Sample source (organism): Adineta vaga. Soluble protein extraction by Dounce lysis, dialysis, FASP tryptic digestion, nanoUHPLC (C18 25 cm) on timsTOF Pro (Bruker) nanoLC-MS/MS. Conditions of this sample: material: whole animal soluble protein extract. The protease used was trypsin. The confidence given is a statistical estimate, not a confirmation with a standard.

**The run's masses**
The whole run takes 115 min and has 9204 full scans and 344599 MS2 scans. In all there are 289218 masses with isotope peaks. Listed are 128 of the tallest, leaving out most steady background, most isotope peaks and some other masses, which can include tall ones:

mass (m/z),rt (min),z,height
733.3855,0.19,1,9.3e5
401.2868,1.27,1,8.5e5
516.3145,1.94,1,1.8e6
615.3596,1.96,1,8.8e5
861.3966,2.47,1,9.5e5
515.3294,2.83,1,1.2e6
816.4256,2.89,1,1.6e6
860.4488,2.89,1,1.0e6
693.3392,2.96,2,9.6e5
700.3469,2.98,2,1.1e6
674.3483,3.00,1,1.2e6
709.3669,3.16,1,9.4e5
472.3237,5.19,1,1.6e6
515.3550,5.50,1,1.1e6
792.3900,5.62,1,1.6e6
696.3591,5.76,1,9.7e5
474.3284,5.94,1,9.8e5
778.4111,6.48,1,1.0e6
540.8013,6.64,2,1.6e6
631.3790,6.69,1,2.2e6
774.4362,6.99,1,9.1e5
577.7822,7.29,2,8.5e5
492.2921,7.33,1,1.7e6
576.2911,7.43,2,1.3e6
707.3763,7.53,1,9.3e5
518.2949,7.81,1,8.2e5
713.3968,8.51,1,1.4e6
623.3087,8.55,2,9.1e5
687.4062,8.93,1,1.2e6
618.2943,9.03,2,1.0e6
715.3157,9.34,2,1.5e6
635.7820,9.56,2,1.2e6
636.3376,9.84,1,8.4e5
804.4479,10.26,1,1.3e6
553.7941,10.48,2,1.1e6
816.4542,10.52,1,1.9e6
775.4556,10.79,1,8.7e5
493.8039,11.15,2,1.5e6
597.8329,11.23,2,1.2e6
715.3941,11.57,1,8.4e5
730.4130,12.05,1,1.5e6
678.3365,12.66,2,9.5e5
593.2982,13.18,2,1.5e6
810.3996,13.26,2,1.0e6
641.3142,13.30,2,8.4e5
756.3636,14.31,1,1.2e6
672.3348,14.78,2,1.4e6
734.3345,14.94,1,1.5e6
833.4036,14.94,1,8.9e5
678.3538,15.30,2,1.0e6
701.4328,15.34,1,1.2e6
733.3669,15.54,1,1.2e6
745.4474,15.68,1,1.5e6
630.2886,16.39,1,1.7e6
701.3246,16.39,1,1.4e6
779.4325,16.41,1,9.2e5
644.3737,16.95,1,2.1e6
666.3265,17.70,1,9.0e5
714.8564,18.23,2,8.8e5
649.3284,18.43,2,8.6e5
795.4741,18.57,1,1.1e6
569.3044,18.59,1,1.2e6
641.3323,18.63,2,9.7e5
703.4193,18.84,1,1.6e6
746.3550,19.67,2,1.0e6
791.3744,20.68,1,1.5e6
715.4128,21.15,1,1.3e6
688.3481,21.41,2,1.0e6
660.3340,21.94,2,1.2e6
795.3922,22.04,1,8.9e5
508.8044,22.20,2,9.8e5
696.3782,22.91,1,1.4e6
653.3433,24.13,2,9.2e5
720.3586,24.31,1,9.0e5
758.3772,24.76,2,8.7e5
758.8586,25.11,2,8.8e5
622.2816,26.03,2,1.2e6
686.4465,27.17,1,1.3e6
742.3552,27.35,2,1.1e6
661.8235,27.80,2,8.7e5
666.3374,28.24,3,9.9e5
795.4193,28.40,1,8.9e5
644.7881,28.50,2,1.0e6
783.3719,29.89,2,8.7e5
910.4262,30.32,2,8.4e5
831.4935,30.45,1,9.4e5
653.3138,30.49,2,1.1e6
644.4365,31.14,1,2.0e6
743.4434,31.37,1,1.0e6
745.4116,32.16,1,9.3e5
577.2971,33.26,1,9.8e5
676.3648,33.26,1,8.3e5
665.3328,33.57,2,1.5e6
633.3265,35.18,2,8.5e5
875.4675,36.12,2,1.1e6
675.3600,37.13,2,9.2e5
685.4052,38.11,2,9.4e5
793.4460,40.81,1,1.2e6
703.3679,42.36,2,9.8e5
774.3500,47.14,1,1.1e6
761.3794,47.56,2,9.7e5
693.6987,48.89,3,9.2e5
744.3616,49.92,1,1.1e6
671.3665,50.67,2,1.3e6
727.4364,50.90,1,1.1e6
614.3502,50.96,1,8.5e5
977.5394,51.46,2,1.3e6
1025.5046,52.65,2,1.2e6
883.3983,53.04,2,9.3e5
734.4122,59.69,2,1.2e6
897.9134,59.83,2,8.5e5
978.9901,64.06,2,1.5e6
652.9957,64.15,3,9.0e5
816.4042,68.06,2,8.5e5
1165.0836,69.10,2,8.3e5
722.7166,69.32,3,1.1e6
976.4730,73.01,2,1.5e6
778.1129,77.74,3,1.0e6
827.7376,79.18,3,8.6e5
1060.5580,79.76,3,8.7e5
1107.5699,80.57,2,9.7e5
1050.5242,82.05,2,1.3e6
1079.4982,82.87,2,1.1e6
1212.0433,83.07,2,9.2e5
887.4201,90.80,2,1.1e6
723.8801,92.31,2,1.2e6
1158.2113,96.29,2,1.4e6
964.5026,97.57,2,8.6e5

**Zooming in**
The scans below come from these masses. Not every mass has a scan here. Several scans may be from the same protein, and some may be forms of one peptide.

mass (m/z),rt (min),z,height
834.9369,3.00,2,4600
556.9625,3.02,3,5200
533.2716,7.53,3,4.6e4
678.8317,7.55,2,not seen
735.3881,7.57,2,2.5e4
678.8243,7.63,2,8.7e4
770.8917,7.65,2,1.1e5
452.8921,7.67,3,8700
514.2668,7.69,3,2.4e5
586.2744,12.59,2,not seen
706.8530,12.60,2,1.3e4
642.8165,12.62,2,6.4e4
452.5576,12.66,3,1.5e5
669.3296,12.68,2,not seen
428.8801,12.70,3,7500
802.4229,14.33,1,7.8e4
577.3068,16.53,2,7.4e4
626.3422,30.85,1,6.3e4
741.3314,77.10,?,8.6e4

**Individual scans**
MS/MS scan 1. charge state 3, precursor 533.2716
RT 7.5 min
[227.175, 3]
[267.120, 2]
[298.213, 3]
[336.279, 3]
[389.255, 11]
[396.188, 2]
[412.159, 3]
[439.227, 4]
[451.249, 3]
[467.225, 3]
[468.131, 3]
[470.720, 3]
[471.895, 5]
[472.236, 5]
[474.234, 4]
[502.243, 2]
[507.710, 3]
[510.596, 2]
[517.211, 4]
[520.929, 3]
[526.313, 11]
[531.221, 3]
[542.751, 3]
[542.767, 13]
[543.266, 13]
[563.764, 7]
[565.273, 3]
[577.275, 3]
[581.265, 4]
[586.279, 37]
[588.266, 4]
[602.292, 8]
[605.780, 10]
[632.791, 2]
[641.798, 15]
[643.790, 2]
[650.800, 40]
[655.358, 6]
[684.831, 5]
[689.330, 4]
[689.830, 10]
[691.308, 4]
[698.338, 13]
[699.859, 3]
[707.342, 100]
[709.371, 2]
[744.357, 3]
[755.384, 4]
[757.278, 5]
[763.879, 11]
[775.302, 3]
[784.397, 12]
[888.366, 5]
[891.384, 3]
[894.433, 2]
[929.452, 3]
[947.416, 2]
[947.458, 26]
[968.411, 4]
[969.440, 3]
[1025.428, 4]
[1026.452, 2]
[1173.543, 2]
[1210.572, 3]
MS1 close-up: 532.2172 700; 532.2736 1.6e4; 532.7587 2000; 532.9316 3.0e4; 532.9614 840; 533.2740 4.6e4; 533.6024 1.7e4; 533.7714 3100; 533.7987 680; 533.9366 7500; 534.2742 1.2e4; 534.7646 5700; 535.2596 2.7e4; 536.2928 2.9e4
Ranking: {"ALLESHYEEHK[Carbamidomethyl]GK": "very weak, 35%", "AILESHYEEHK[Carbamidomethyl]GK": "very weak, 35%"}
Leucine and isoleucine cannot be told apart here.
Protein: nucleoside-diphosphate kinase (EDS130_LOCUS83, A0A813MC95, Adineta ricciae), if the peptide is right
Annotation (top candidate):
ion	m/z
LL internal	227.175
b3	298.213
y3	389.255
LESH internal	467.225
y11+++	471.895
b8++	472.236
y7++	474.234
y4	526.313
y8++	542.767
y8++ isotope	543.266
y9-H2O++	577.275
EEHK[Carbamidomethyl] internal	581.265
y9++	586.279
y10-H2O++	641.798
y10++	650.800
y5	655.358
b11-NH3++	689.330
y11-H2O++	698.338
y11++	707.342
y12-NH3++	755.384
y12++	763.879
y6	784.397
y7-H2O	929.452
y7	947.458

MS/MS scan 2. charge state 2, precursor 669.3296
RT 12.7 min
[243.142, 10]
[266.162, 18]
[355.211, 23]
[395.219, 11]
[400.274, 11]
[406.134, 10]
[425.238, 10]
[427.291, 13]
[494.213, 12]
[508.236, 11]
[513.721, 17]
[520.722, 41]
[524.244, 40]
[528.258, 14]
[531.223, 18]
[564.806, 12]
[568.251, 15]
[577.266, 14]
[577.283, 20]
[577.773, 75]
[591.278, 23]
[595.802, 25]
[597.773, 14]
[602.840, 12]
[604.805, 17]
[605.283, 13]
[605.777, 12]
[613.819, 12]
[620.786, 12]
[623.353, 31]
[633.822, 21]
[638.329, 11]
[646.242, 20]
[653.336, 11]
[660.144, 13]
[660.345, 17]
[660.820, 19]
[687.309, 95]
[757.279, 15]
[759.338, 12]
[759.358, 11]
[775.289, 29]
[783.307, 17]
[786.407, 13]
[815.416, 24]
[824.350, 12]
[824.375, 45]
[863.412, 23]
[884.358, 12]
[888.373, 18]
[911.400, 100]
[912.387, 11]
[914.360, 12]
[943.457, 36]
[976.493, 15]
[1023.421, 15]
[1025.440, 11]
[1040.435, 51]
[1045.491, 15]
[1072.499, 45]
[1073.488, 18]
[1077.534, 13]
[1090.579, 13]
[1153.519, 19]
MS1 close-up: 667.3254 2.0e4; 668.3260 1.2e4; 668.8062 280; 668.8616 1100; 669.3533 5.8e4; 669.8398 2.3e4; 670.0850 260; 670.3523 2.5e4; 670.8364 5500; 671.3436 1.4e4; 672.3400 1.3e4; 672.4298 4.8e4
Ranking: no confident match

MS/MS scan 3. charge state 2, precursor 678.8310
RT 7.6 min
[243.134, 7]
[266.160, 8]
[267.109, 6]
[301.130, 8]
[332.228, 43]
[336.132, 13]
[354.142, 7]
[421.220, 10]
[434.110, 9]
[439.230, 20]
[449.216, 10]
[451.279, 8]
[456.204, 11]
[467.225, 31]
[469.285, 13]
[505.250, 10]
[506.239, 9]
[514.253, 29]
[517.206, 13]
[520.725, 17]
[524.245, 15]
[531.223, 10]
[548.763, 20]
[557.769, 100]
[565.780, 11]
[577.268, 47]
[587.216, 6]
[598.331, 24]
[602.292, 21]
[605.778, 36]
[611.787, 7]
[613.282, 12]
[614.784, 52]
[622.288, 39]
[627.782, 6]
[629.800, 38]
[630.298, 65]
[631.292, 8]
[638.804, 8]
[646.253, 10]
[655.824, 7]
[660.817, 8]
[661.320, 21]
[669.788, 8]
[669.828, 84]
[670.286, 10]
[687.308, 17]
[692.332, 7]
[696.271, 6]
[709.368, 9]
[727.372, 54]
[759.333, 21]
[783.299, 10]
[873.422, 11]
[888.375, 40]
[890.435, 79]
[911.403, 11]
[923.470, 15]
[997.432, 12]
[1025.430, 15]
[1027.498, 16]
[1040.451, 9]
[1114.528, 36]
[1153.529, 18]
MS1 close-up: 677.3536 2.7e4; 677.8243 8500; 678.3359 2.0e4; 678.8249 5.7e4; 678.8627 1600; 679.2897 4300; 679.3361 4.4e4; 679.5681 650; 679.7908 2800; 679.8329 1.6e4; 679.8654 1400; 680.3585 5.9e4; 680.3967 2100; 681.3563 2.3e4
Ranking: {"LESHYEEHKGK": "very strong, 99%"}
Protein: nucleoside-diphosphate kinase (EDS130_LOCUS83, A0A813MC95, Adineta ricciae)
Annotation:
ion	m/z
b2	243.134
HK internal	266.160
EH internal	267.109
HY internal	301.130
y3	332.228
ESH-H2O internal	336.132
ESH internal	354.142
a4	439.230
b4-H2O	449.216
y4-H2O	451.279
b4	467.225
y4	469.285
y8-H2O++	505.250
y8++	514.253
ESHY internal	517.206
EEHK internal	524.245
y9-H2O++	548.763
y9++	557.769
b9++	577.268
y5	598.331
b10++	605.778
y10-H2O++	613.282
y10++	622.288
precursor-H2O++	669.828
y6-H2O	709.368
y6	727.372
b6	759.333
b7	888.375
y7	890.435
a8	997.432
b8	1025.430
y8	1027.498
y9	1114.528
b9	1153.529

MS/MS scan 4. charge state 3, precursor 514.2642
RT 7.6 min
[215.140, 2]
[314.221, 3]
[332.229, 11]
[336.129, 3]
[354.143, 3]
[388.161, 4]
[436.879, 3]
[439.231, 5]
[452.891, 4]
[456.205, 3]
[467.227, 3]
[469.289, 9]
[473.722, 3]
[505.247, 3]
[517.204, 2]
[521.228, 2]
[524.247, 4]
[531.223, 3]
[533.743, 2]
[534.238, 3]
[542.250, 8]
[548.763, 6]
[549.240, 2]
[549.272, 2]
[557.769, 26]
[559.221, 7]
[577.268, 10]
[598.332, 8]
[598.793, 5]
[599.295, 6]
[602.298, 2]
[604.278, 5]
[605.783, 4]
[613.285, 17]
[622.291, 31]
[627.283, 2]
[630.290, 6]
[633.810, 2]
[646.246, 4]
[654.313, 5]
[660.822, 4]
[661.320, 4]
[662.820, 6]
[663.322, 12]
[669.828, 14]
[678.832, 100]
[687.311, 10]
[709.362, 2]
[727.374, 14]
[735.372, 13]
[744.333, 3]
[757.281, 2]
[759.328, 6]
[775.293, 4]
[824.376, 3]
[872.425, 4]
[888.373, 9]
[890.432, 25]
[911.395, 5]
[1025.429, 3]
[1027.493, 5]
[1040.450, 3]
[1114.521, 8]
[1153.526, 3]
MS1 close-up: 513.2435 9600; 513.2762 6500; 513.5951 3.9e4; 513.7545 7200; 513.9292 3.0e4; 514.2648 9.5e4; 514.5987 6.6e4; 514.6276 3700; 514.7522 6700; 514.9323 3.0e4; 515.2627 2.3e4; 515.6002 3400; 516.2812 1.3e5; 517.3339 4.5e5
Compared with scan 3, the neutral mass is about 184.12 Da heavier. The peaks in common include that scan's y4, y5, y6, y7, y8, y9, y9++ and y10++.
Ranking: {"ALLESHYEEHKGK": "moderate, 65%", "AILESHYEEHKGK": "very weak, 30%"}
Leucine and isoleucine cannot be told apart here.
Protein: nucleoside-diphosphate kinase (EDS130_LOCUS83, A0A813MC95, Adineta ricciae)
Annotation (top candidate):
ion	m/z
y3-H2O	314.221
y3	332.229
ESH-H2O internal	336.129
ESH internal	354.143
SHY internal	388.161
y11+++	452.891
LESH internal	467.227
y4	469.289
y8-H2O++	505.247
ESHY internal	517.204
EEHK internal	524.247
y9-H2O++	548.763
y9++	557.769
y5	598.332
y10-H2O++	613.285
y10++	622.291
b11-NH3++	660.822
b11-NH3++ isotope	661.320
y11-H2O++	669.828
y11++	678.832
y6-H2O	709.362
y6	727.374
y12++	735.372
y7-H2O	872.425
y7	890.432
y8	1027.493
y9	1114.521

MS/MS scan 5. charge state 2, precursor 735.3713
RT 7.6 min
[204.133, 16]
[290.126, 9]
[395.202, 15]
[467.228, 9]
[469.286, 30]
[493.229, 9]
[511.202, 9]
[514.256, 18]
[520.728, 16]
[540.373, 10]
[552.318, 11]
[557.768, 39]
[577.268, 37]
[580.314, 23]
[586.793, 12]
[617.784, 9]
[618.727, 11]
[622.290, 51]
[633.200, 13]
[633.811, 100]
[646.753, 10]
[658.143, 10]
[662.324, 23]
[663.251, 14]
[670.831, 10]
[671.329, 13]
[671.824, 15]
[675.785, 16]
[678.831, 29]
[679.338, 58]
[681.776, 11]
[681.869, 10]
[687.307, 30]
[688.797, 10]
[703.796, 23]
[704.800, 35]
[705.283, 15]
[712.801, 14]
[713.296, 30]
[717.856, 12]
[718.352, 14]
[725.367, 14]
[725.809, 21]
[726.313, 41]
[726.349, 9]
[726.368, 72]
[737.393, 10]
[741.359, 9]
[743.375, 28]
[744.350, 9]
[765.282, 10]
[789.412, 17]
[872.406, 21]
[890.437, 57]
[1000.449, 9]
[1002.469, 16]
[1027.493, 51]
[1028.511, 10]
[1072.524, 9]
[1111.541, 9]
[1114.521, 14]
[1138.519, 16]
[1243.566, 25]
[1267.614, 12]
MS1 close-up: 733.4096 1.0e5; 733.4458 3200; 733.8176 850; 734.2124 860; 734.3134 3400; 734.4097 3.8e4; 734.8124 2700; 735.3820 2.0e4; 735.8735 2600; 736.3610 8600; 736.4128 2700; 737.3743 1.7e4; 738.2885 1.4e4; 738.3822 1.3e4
Ranking: {"LLESHYEEHKGK": "weak, 50%", "ILESHYEEHKGK": "weak, 50%"}
Leucine and isoleucine cannot be told apart here.
Protein: nucleoside-diphosphate kinase (EDS130_LOCUS83, A0A813MC95, Adineta ricciae)
Annotation (top candidate):
ion	m/z
y2	204.133
EHK internal	395.202
LESH internal	467.228
y4	469.286
y8++	514.256
a5	552.318
y9++	557.768
b5	580.314
y10++	622.290
b10++	633.811
b11++	662.324
y11++	678.831
b6-H2O	725.367
precursor-H2O++	726.368
b6	743.375
b7	872.406
y7	890.437
y8	1027.493
y9	1114.521
b9	1138.519
y10	1243.566

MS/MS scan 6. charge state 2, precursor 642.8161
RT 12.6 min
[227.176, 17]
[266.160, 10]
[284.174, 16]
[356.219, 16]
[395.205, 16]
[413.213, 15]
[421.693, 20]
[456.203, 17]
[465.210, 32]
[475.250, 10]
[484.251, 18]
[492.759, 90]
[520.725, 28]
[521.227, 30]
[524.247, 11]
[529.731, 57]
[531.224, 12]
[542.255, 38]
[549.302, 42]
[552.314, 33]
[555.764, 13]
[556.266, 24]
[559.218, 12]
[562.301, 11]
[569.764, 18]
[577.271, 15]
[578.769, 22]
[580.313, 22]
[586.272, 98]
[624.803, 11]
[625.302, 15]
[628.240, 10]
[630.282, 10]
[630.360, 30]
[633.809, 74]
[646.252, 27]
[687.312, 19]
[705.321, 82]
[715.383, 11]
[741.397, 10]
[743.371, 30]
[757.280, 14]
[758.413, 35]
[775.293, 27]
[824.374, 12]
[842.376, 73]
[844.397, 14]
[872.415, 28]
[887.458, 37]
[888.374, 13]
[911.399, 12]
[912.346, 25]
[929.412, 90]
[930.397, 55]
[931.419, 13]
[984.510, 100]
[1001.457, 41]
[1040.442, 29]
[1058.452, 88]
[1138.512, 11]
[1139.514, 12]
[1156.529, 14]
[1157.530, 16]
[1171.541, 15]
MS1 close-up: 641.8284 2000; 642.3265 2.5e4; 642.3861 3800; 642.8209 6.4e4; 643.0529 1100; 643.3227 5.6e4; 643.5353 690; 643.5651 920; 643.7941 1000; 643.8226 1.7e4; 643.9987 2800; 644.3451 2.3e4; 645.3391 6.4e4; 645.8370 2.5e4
Ranking: {"LLESHYEEHK": "weak, 50%", "ILESHYEEHK": "weak, 50%"}
Leucine and isoleucine cannot be told apart here.
Protein: nucleoside-diphosphate kinase (EDS130_LOCUS83, A0A813MC95, Adineta ricciae)
Annotation (top candidate):
ion	m/z
b2	227.176
y2-H2O	266.160
y2	284.174
b3	356.219
y3-H2O	395.205
y3	413.213
y6++	421.693
y7-H2O++	456.203
y7++	465.210
y8-H2O++	520.725
y8-H2O++ isotope	521.227
y4-H2O	524.247
y8++	529.731
y4	542.255
a5	552.314
HYEE internal	559.218
b5-H2O	562.301
b9++	569.764
y9-H2O++	577.271
b5	580.313
y9++	586.272
precursor-H2O++	633.809
y5-H2O	687.312
y5	705.321
b6	743.371
y6-H2O	824.374
y6	842.376
b7	872.415
y7-H2O	911.399
y7	929.412
b8	1001.457
y8-H2O	1040.442
y8	1058.452
b9	1138.512
b9 isotope	1139.514
y9	1171.541

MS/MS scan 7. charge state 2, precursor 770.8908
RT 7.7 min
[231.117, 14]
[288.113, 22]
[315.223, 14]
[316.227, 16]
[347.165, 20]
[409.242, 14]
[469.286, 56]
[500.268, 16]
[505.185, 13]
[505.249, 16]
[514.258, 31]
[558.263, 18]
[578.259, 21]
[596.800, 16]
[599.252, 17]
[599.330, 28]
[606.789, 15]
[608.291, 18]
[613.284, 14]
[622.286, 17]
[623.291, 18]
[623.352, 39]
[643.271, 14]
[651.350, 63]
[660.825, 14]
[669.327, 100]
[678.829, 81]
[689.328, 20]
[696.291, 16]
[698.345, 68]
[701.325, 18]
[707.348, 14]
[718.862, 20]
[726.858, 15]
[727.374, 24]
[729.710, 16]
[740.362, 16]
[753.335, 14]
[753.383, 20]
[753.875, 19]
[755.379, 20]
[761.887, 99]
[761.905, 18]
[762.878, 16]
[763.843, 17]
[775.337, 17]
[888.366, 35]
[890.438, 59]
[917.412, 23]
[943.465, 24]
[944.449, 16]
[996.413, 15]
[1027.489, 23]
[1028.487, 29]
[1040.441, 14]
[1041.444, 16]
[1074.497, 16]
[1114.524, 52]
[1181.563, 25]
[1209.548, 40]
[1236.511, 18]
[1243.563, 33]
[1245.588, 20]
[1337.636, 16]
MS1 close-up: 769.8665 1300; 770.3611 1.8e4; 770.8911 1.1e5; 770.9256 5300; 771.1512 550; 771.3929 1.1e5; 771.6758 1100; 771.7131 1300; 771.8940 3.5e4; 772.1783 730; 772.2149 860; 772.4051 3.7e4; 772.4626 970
Against scan 3, this peptide measures about 184.12 Da heavier. The two peak together, so the shorter may have broken off the longer in the ion source. Shared peaks include that scan's y4, y6, y7, y8, y8++, y9 and y10++. Moved by the same mass, divided by the ion's charge: scan 3's b4 to 651.350 (b6 here), b6 to 943.465 (b8 here), b8 to 1209.548 (b10 here), b9 to 1337.636 (b11 here), b9++ to 669.327 (b11++ here).
Ranking: {"ALLESHYEEHKGK": "moderate, 65%", "AILESHYEEHKGK": "very weak, 30%"}
Leucine and isoleucine cannot be told apart here.
Protein: nucleoside-diphosphate kinase (EDS130_LOCUS83, A0A813MC95, Adineta ricciae)
Annotation (top candidate):
ion	m/z
b4-H2O	409.242
y4	469.286
y8-H2O++	505.249
y8++	514.258
y10-H2O++	613.284
y10++	622.286
a6	623.352
b6	651.350
b11-NH3++	660.825
b11++	669.327
y11++	678.829
b12-NH3++	689.328
y12-NH3++	726.858
y6	727.374
precursor-H2O++	761.887
y7	890.438
b8	943.465
y8	1027.489
y8 isotope	1028.487
y9	1114.524
a10	1181.563
b10	1209.548
y10	1243.563
b11	1337.636

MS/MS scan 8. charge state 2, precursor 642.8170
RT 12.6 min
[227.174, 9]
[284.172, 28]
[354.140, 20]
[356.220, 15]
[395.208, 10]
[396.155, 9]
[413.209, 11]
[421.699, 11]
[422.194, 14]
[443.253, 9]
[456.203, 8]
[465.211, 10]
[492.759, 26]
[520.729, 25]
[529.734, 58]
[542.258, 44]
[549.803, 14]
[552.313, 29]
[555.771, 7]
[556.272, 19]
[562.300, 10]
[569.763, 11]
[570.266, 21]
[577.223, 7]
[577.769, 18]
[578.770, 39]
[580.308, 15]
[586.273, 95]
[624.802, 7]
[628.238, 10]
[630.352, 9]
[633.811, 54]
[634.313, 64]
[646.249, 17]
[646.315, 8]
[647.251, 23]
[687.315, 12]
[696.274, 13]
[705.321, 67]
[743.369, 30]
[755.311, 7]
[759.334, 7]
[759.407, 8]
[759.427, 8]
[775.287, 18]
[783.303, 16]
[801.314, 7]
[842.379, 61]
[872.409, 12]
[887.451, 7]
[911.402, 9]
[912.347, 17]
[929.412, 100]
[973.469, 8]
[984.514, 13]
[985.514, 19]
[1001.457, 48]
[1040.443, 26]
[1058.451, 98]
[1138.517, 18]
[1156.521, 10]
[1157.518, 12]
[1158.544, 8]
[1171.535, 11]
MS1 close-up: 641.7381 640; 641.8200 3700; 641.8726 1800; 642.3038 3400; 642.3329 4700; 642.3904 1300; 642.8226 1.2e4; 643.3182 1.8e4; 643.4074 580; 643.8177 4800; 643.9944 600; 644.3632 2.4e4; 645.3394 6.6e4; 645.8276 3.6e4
Ranking: {"LLESHYEEHK": "weak, 50%", "ILESHYEEHK": "weak, 50%"}
Leucine and isoleucine cannot be told apart here.
Protein: nucleoside-diphosphate kinase (EDS130_LOCUS83, A0A813MC95, Adineta ricciae)
Annotation (top candidate):
ion	m/z
b2	227.174
y2	284.172
ESH internal	354.140
b3	356.220
y3-H2O	395.208
EEH internal	396.155
y3	413.209
y6++	421.699
b4	443.253
y7-H2O++	456.203
y7++	465.211
y8-H2O++	520.729
y8++	529.734
y4	542.258
a5	552.313
b5-H2O	562.300
b9++	569.763
y9-NH3++	577.769
b5	580.308
y9++	586.273
precursor-H2O++	633.811
precursor-NH3++	634.313
y5-H2O	687.315
y5	705.321
b6	743.369
y6	842.379
b7	872.409
y7-H2O	911.402
y7	929.412
a8	973.469
b8	1001.457
y8-H2O	1040.443
y8	1058.451
b9	1138.517
y9	1171.535

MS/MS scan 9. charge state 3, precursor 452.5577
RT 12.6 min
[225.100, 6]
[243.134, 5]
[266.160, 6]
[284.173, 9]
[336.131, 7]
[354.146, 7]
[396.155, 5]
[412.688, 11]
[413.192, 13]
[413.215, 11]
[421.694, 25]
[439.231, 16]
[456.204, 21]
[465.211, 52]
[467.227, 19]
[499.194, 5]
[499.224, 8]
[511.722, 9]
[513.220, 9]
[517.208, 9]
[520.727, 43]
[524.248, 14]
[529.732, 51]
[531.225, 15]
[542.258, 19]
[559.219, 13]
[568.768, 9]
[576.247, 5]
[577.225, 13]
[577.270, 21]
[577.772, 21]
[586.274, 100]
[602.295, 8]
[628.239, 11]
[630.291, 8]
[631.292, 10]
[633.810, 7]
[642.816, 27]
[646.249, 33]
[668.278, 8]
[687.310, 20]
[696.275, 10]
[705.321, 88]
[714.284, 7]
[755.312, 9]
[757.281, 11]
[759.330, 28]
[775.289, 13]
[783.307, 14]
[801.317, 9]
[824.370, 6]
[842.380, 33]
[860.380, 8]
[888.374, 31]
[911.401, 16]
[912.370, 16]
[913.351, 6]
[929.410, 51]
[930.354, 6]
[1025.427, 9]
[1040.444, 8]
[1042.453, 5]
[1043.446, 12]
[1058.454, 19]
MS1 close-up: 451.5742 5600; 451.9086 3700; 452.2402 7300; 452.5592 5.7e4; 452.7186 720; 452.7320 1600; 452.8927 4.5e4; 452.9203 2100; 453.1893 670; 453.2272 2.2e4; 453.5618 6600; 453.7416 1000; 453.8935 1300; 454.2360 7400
Ranking: {"ALLESHYEEHK": "moderate, 65%", "AILESHYEEHK": "very weak, 30%"}
Leucine and isoleucine cannot be told apart here.
Protein: nucleoside-diphosphate kinase (EDS130_LOCUS83, A0A813MC95, Adineta ricciae)
Annotation (top candidate):
ion	m/z
SH internal	225.100
LE internal	243.134
y2-H2O	266.160
y2	284.173
EEH internal	396.155
y6-H2O++	412.688
y3	413.215
y6++	421.694
y7-H2O++	456.204
y7++	465.211
LESH internal	467.227
ESHY internal	517.208
y8-H2O++	520.727
y4-H2O	524.248
y8++	529.732
y4	542.258
HYEE internal	559.219
y9-H2O++	577.270
y9-H2O++ isotope	577.772
y9++	586.274
y10-H2O++	633.810
y10++	642.816
y5-H2O	687.310
y5	705.321
y6-H2O	824.370
y6	842.380
y7-H2O	911.401
y7	929.410
y8-H2O	1040.444
y8	1058.454

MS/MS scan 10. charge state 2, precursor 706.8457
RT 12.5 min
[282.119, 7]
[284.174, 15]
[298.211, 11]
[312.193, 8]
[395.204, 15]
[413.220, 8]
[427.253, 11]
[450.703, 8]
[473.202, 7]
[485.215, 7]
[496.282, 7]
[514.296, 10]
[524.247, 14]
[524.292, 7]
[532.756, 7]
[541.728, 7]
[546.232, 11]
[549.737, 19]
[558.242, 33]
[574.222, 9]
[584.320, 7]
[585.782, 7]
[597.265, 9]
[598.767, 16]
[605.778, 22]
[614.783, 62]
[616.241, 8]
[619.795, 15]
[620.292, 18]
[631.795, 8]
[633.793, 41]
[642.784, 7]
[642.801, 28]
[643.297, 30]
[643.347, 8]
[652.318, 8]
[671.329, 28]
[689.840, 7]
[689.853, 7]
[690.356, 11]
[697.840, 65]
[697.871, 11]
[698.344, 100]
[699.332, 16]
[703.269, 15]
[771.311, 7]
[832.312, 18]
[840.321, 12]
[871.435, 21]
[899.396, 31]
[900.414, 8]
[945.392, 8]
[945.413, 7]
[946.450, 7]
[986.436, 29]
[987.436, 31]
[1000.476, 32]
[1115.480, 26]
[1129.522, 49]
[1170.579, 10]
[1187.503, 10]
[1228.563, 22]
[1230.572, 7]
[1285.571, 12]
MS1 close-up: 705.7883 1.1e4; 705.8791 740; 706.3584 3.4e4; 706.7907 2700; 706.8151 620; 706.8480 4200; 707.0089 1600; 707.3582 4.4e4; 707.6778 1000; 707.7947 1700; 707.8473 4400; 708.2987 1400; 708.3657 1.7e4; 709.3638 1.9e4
Ranking: {"ALLESH[Carbamidomethyl]YEEHK": "very weak, 35%", "AILESH[Carbamidomethyl]YEEHK": "very weak, 35%"}
Leucine and isoleucine cannot be told apart here.
Protein: nucleoside-diphosphate kinase (EDS130_LOCUS83, A0A813MC95, Adineta ricciae), if the peptide is right
Annotation (top candidate):
ion	m/z
SH[Carbamidomethyl] internal	282.119
y2	284.174
b3	298.211
y3-H2O	395.204
y3	413.220
b4	427.253
b5-H2O	496.282
b5	514.296
y4-H2O	524.247
y8-NH3++	549.737
y8++	558.242
y9-H2O++	605.778
y9++	614.783
H[Carbamidomethyl]YEE internal	616.241
b10++	633.793
y10++	671.329
b6-H2O	690.356
precursor-H2O++	697.840
precursor-H2O++ isotope	698.344
b7	871.435
y6	899.396
y7	986.436
y7 isotope	987.436
b8	1000.476
y8	1115.480
b9	1129.522
y9	1228.563

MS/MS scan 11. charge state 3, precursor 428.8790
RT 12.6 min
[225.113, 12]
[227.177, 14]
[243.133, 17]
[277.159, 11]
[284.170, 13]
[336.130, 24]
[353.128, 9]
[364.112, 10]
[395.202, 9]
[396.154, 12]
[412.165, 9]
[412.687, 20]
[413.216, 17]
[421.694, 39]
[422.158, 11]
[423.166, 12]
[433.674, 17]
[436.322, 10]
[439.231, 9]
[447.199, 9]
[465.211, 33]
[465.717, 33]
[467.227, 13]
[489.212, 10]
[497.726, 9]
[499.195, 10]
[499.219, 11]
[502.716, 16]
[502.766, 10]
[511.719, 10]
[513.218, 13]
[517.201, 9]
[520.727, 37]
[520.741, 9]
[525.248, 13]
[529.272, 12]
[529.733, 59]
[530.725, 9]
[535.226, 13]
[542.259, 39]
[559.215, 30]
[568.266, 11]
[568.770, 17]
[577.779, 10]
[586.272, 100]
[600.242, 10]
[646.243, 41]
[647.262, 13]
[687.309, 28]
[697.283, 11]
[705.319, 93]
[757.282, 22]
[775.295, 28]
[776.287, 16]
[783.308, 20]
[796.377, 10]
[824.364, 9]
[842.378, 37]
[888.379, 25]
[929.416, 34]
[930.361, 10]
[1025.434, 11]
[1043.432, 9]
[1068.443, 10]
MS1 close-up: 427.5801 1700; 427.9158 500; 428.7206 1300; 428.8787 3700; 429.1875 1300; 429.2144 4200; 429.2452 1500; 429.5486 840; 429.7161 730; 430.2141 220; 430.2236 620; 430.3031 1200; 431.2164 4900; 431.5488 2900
Ranking: {"LLESHYEEHK": "weak, 50%", "ILESHYEEHK": "weak, 50%"}
Leucine and isoleucine cannot be told apart here.
Protein: nucleoside-diphosphate kinase (EDS130_LOCUS83, A0A813MC95, Adineta ricciae)
Annotation (top candidate):
ion	m/z
b2	227.177
LE internal	243.133
y2	284.170
y3-H2O	395.202
EEH internal	396.154
y6-H2O++	412.687
y3	413.216
y6++	421.694
YEE internal	422.158
y7++	465.211
y7++ isotope	465.717
LESH internal	467.227
y8-H2O++	520.727
y8++	529.733
y4	542.259
HYEE internal	559.215
y9++	586.272
y5-H2O	687.309
y5	705.319
y6-H2O	824.364
y6	842.378
y7	929.416

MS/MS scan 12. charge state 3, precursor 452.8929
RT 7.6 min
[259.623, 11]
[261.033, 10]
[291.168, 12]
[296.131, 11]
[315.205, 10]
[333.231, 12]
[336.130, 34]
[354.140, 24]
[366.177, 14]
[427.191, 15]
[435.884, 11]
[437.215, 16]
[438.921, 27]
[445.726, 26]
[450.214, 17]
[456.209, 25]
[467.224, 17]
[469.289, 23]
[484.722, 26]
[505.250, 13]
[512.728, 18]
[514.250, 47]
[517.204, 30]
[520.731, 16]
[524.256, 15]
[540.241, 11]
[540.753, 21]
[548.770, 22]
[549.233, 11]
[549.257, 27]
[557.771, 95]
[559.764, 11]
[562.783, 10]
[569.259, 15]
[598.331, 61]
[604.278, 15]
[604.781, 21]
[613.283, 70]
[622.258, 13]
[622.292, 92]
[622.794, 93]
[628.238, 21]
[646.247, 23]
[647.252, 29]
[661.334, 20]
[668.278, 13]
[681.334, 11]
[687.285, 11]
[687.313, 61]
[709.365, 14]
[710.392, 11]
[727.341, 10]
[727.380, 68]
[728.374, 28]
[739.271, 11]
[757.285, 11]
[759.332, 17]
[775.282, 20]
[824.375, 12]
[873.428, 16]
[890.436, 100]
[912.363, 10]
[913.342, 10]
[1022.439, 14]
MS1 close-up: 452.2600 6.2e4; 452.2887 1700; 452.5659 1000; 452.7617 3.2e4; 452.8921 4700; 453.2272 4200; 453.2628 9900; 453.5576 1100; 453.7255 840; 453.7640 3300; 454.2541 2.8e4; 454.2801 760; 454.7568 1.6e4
The same neutral mass as scan 3, in a different charge state and at about the same time. Recurring here: scan 3's b6, y4, y5, y6, y7, y8++, y9++ and y10++.
Ranking: {"LESHYEEHKGK": "very strong, 99%"}
Protein: nucleoside-diphosphate kinase (EDS130_LOCUS83, A0A813MC95, Adineta ricciae)
Annotation:
ion	m/z
y3-NH3	315.205
ESH-H2O internal	336.130
ESH internal	354.140
y7-NH3++	437.215
y7++	445.726
b4	467.224
y4	469.289
y8-H2O++	505.250
y8++	514.250
ESHY internal	517.204
y9-H2O++	548.770
y9-NH3++	549.257
y9++	557.771
y5	598.331
y10-H2O++	613.283
y10++	622.292
y10++ isotope	622.794
y6-H2O	709.365
y6	727.380
b6	759.332
y7	890.436

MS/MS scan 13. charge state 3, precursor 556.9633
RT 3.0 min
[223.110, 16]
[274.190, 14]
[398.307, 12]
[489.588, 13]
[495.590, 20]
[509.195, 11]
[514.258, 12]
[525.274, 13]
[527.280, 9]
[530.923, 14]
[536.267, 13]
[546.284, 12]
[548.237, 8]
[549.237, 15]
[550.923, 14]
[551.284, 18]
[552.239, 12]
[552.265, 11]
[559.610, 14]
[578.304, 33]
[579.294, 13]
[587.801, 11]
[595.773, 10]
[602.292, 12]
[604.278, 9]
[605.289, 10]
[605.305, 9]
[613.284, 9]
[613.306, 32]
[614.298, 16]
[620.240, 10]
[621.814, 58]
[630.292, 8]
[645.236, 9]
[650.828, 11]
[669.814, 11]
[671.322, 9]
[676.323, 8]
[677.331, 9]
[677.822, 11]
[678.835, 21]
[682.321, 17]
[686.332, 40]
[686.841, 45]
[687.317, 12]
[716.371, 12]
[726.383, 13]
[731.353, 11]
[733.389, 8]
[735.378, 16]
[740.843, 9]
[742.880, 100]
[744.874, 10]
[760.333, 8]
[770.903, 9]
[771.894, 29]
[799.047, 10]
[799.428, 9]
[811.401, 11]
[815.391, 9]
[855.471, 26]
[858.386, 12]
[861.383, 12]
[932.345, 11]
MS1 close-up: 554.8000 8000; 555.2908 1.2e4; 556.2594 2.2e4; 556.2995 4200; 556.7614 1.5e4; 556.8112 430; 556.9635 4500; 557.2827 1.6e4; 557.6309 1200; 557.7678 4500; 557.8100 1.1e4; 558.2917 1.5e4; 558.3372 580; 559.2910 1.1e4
Ranking: {"ALLESHYEEHKGKK": "moderate, 65%", "AILESHYEEHKGKK": "very weak, 30%"}
Leucine and isoleucine cannot be told apart here.
Protein: nucleoside-diphosphate kinase (EDS130_LOCUS83, A0A813MC95, Adineta ricciae)
Annotation (top candidate):
ion	m/z
y12+++	495.590
precursor-NH3+++	551.284
y9++	578.304
b10++	605.289
y10-NH3++	613.306
y10++	621.814
y11-H2O++	677.331
y11-NH3++	677.822
y11++	686.332
y12++	742.880
y13++	799.428
y7	855.471

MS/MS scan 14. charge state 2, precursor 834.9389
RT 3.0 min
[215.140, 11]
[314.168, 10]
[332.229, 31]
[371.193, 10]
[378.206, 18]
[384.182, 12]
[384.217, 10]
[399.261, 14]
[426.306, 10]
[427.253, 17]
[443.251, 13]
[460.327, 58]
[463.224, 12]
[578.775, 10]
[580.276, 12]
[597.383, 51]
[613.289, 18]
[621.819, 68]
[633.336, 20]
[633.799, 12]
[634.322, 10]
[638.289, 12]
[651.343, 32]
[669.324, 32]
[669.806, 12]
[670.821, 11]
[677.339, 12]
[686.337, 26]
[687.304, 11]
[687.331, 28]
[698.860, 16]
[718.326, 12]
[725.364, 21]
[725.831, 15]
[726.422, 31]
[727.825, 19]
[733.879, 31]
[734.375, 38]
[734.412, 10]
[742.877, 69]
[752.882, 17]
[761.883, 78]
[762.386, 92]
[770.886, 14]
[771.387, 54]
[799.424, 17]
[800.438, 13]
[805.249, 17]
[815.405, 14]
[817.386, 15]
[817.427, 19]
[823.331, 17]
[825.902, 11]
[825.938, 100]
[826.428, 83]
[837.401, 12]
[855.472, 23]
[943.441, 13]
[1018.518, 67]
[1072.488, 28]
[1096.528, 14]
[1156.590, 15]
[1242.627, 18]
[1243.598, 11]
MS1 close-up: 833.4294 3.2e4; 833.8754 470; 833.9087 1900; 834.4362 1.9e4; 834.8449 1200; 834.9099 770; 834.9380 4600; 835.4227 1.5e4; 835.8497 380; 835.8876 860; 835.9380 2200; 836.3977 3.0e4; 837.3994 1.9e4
Ranking: {"ALLESHYEEHKGKK": "moderate, 65%", "AILESHYEEHKGKK": "very weak, 30%"}
Leucine and isoleucine cannot be told apart here.
Protein: nucleoside-diphosphate kinase (EDS130_LOCUS83, A0A813MC95, Adineta ricciae)
Annotation (top candidate):
ion	m/z
y3	332.229
a4	399.261
b4	427.253
LLES internal	443.251
y4	460.327
b8-H2O++	463.224
y5	597.383
y10-NH3++	613.289
y10++	621.819
b6-H2O	633.336
b6	651.343
b11++	669.324
y11-H2O++	677.339
y11++	686.337
y6	726.422
y12-H2O++	733.879
y12-NH3++	734.375
y12++	742.877
b13-H2O++	752.882
b13++	761.883
b13++ isotope	762.386
y13++	799.424
precursor-H2O++	825.938
precursor-NH3++	826.428
y7	855.472
b8	943.441
y8	1018.518
b9	1072.488
y10	1242.627

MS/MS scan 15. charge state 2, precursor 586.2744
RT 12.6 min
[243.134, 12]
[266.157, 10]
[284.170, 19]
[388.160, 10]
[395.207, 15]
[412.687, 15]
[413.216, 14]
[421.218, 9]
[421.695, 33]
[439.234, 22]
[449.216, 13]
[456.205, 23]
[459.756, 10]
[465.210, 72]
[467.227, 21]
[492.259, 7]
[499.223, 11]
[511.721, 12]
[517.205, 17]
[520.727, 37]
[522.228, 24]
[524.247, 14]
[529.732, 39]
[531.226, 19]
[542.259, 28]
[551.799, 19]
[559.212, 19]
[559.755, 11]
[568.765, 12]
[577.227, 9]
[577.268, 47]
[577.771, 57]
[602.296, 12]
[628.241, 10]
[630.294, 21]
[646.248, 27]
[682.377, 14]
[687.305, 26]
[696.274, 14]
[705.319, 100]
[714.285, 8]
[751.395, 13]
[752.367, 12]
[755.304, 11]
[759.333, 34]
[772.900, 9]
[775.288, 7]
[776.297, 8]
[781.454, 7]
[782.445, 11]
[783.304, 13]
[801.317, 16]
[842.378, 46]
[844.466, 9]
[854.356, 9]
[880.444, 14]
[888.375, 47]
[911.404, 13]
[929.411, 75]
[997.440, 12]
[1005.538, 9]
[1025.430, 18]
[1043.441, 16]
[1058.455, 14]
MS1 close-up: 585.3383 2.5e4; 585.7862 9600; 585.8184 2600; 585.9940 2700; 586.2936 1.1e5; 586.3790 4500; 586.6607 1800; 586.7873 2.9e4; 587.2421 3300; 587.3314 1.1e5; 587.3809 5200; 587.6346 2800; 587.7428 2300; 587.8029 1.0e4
Against scan 3, the neutral mass is about 185.11 Da lighter. Recurring here: scan 3's b2, b4, b6, b7 and b8. Moved by the same mass: scan 3's y4 to 284.170 (y2 here), y5 to 413.216 (y3 here), y6 to 542.259 (y4 here), y7 to 705.319 (y5 here), y8 to 842.378 (y6 here).
Ranking: {"LESHYEEHK": "very strong, 99%"}
Protein: nucleoside-diphosphate kinase (EDS130_LOCUS83, A0A813MC95, Adineta ricciae)
Annotation:
ion	m/z
b2	243.134
y2	284.170
SHY internal	388.160
y3-H2O	395.207
y6-H2O++	412.687
y3	413.216
y6++	421.695
a4	439.234
b4-H2O	449.216
y7-H2O++	456.205
y7++	465.210
b4	467.227
ESHY internal	517.205
y8-H2O++	520.727
y4-H2O	524.247
y8++	529.732
y4	542.259
HYEE internal	559.212
precursor-H2O++	577.268
precursor-H2O++ isotope	577.771
a5	602.296
b5	630.294
y5-H2O	687.305
y5	705.319
b6	759.333
y6	842.378
b7	888.375
y7-H2O	911.404
y7	929.411
a8	997.440
b8	1025.430
y8	1058.455

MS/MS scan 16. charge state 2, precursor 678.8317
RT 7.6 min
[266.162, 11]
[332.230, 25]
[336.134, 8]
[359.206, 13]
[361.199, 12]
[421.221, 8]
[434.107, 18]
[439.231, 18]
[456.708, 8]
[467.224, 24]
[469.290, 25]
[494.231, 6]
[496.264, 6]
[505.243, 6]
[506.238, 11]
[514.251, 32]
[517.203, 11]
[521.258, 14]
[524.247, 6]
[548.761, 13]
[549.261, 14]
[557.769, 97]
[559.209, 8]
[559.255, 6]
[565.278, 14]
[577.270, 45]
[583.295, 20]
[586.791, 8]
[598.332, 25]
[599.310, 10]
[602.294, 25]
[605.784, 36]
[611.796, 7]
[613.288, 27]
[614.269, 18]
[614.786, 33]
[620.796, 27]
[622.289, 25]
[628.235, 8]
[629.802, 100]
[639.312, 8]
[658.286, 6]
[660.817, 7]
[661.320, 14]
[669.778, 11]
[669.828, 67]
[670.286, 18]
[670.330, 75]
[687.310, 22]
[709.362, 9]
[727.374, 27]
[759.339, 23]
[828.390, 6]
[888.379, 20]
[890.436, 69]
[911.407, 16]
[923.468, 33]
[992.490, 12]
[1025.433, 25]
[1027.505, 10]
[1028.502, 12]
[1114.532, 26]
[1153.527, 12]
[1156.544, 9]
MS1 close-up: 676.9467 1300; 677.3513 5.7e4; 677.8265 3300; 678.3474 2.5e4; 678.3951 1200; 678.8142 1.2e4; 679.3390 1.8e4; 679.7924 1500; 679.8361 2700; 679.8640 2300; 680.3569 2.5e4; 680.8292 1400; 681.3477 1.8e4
Same precursor as scan 3 and at about the same time. Shared peaks include that scan's y5, y6, y7, y8, y8++, y9, y9++ and y10++.
Ranking: {"LESHYEEHKGK": "very strong, 99%"}
Protein: nucleoside-diphosphate kinase (EDS130_LOCUS83, A0A813MC95, Adineta ricciae)
Annotation:
ion	m/z
HK internal	266.162
y3	332.230
a4	439.231
b4	467.224
y4	469.290
y8-H2O++	505.243
y8++	514.251
ESHY internal	517.203
EEHK internal	524.247
y9-H2O++	548.761
y9-NH3++	549.261
y9++	557.769
b9++	577.270
y5	598.332
b10++	605.784
y10-H2O++	613.288
y10++	622.289
precursor-H2O++	669.828
precursor-H2O++ isotope	670.330
y6-H2O	709.362
y6	727.374
b6	759.339
b7	888.379
y7	890.436
b8	1025.433
y8	1027.505
y8 isotope	1028.502
y9	1114.532
b9	1153.527

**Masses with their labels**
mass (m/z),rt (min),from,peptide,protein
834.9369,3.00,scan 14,ALLESHYEEHKGKK (I or L uncertain),nucleoside-diphosphate kinase (A0A813MC95)
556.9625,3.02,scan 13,ALLESHYEEHKGKK (I or L uncertain),nucleoside-diphosphate kinase (A0A813MC95)
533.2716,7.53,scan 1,ALLESHYEEHK[Carbamidomethyl]GK (only a guess),"nucleoside-diphosphate kinase (A0A813MC95), if the peptide is right"
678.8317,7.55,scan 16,LESHYEEHKGK,nucleoside-diphosphate kinase (A0A813MC95)
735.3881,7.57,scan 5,LLESHYEEHKGK (I or L uncertain),nucleoside-diphosphate kinase (A0A813MC95)
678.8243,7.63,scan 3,LESHYEEHKGK,nucleoside-diphosphate kinase (A0A813MC95)
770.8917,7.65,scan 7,ALLESHYEEHKGK (I or L uncertain),nucleoside-diphosphate kinase (A0A813MC95)
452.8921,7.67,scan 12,LESHYEEHKGK,nucleoside-diphosphate kinase (A0A813MC95)
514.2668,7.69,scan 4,ALLESHYEEHKGK (I or L uncertain),nucleoside-diphosphate kinase (A0A813MC95)
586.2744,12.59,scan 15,LESHYEEHK,nucleoside-diphosphate kinase (A0A813MC95)
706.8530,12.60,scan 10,ALLESH[Carbamidomethyl]YEEHK (only a guess),"nucleoside-diphosphate kinase (A0A813MC95), if the peptide is right"
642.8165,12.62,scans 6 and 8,LLESHYEEHK (I or L uncertain),nucleoside-diphosphate kinase (A0A813MC95)
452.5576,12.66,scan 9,ALLESHYEEHK (I or L uncertain),nucleoside-diphosphate kinase (A0A813MC95)
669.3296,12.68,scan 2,unlabelled,-
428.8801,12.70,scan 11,LLESHYEEHK (I or L uncertain),nucleoside-diphosphate kinase (A0A813MC95)
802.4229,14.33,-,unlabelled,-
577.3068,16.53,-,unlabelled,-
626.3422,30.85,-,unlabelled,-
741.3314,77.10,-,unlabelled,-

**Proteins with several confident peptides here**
- Scans 3, 4, 5, 6, 7, 8, 9, 11, 12, 13, 14, 15 and 16: 7 peptides of nucleoside-diphosphate kinase (EDS130_LOCUS83, A0A813MC95, Adineta ricciae). These scans cover residues 357-370 of its 463 residues. Scans 1 and 10 may belong here too.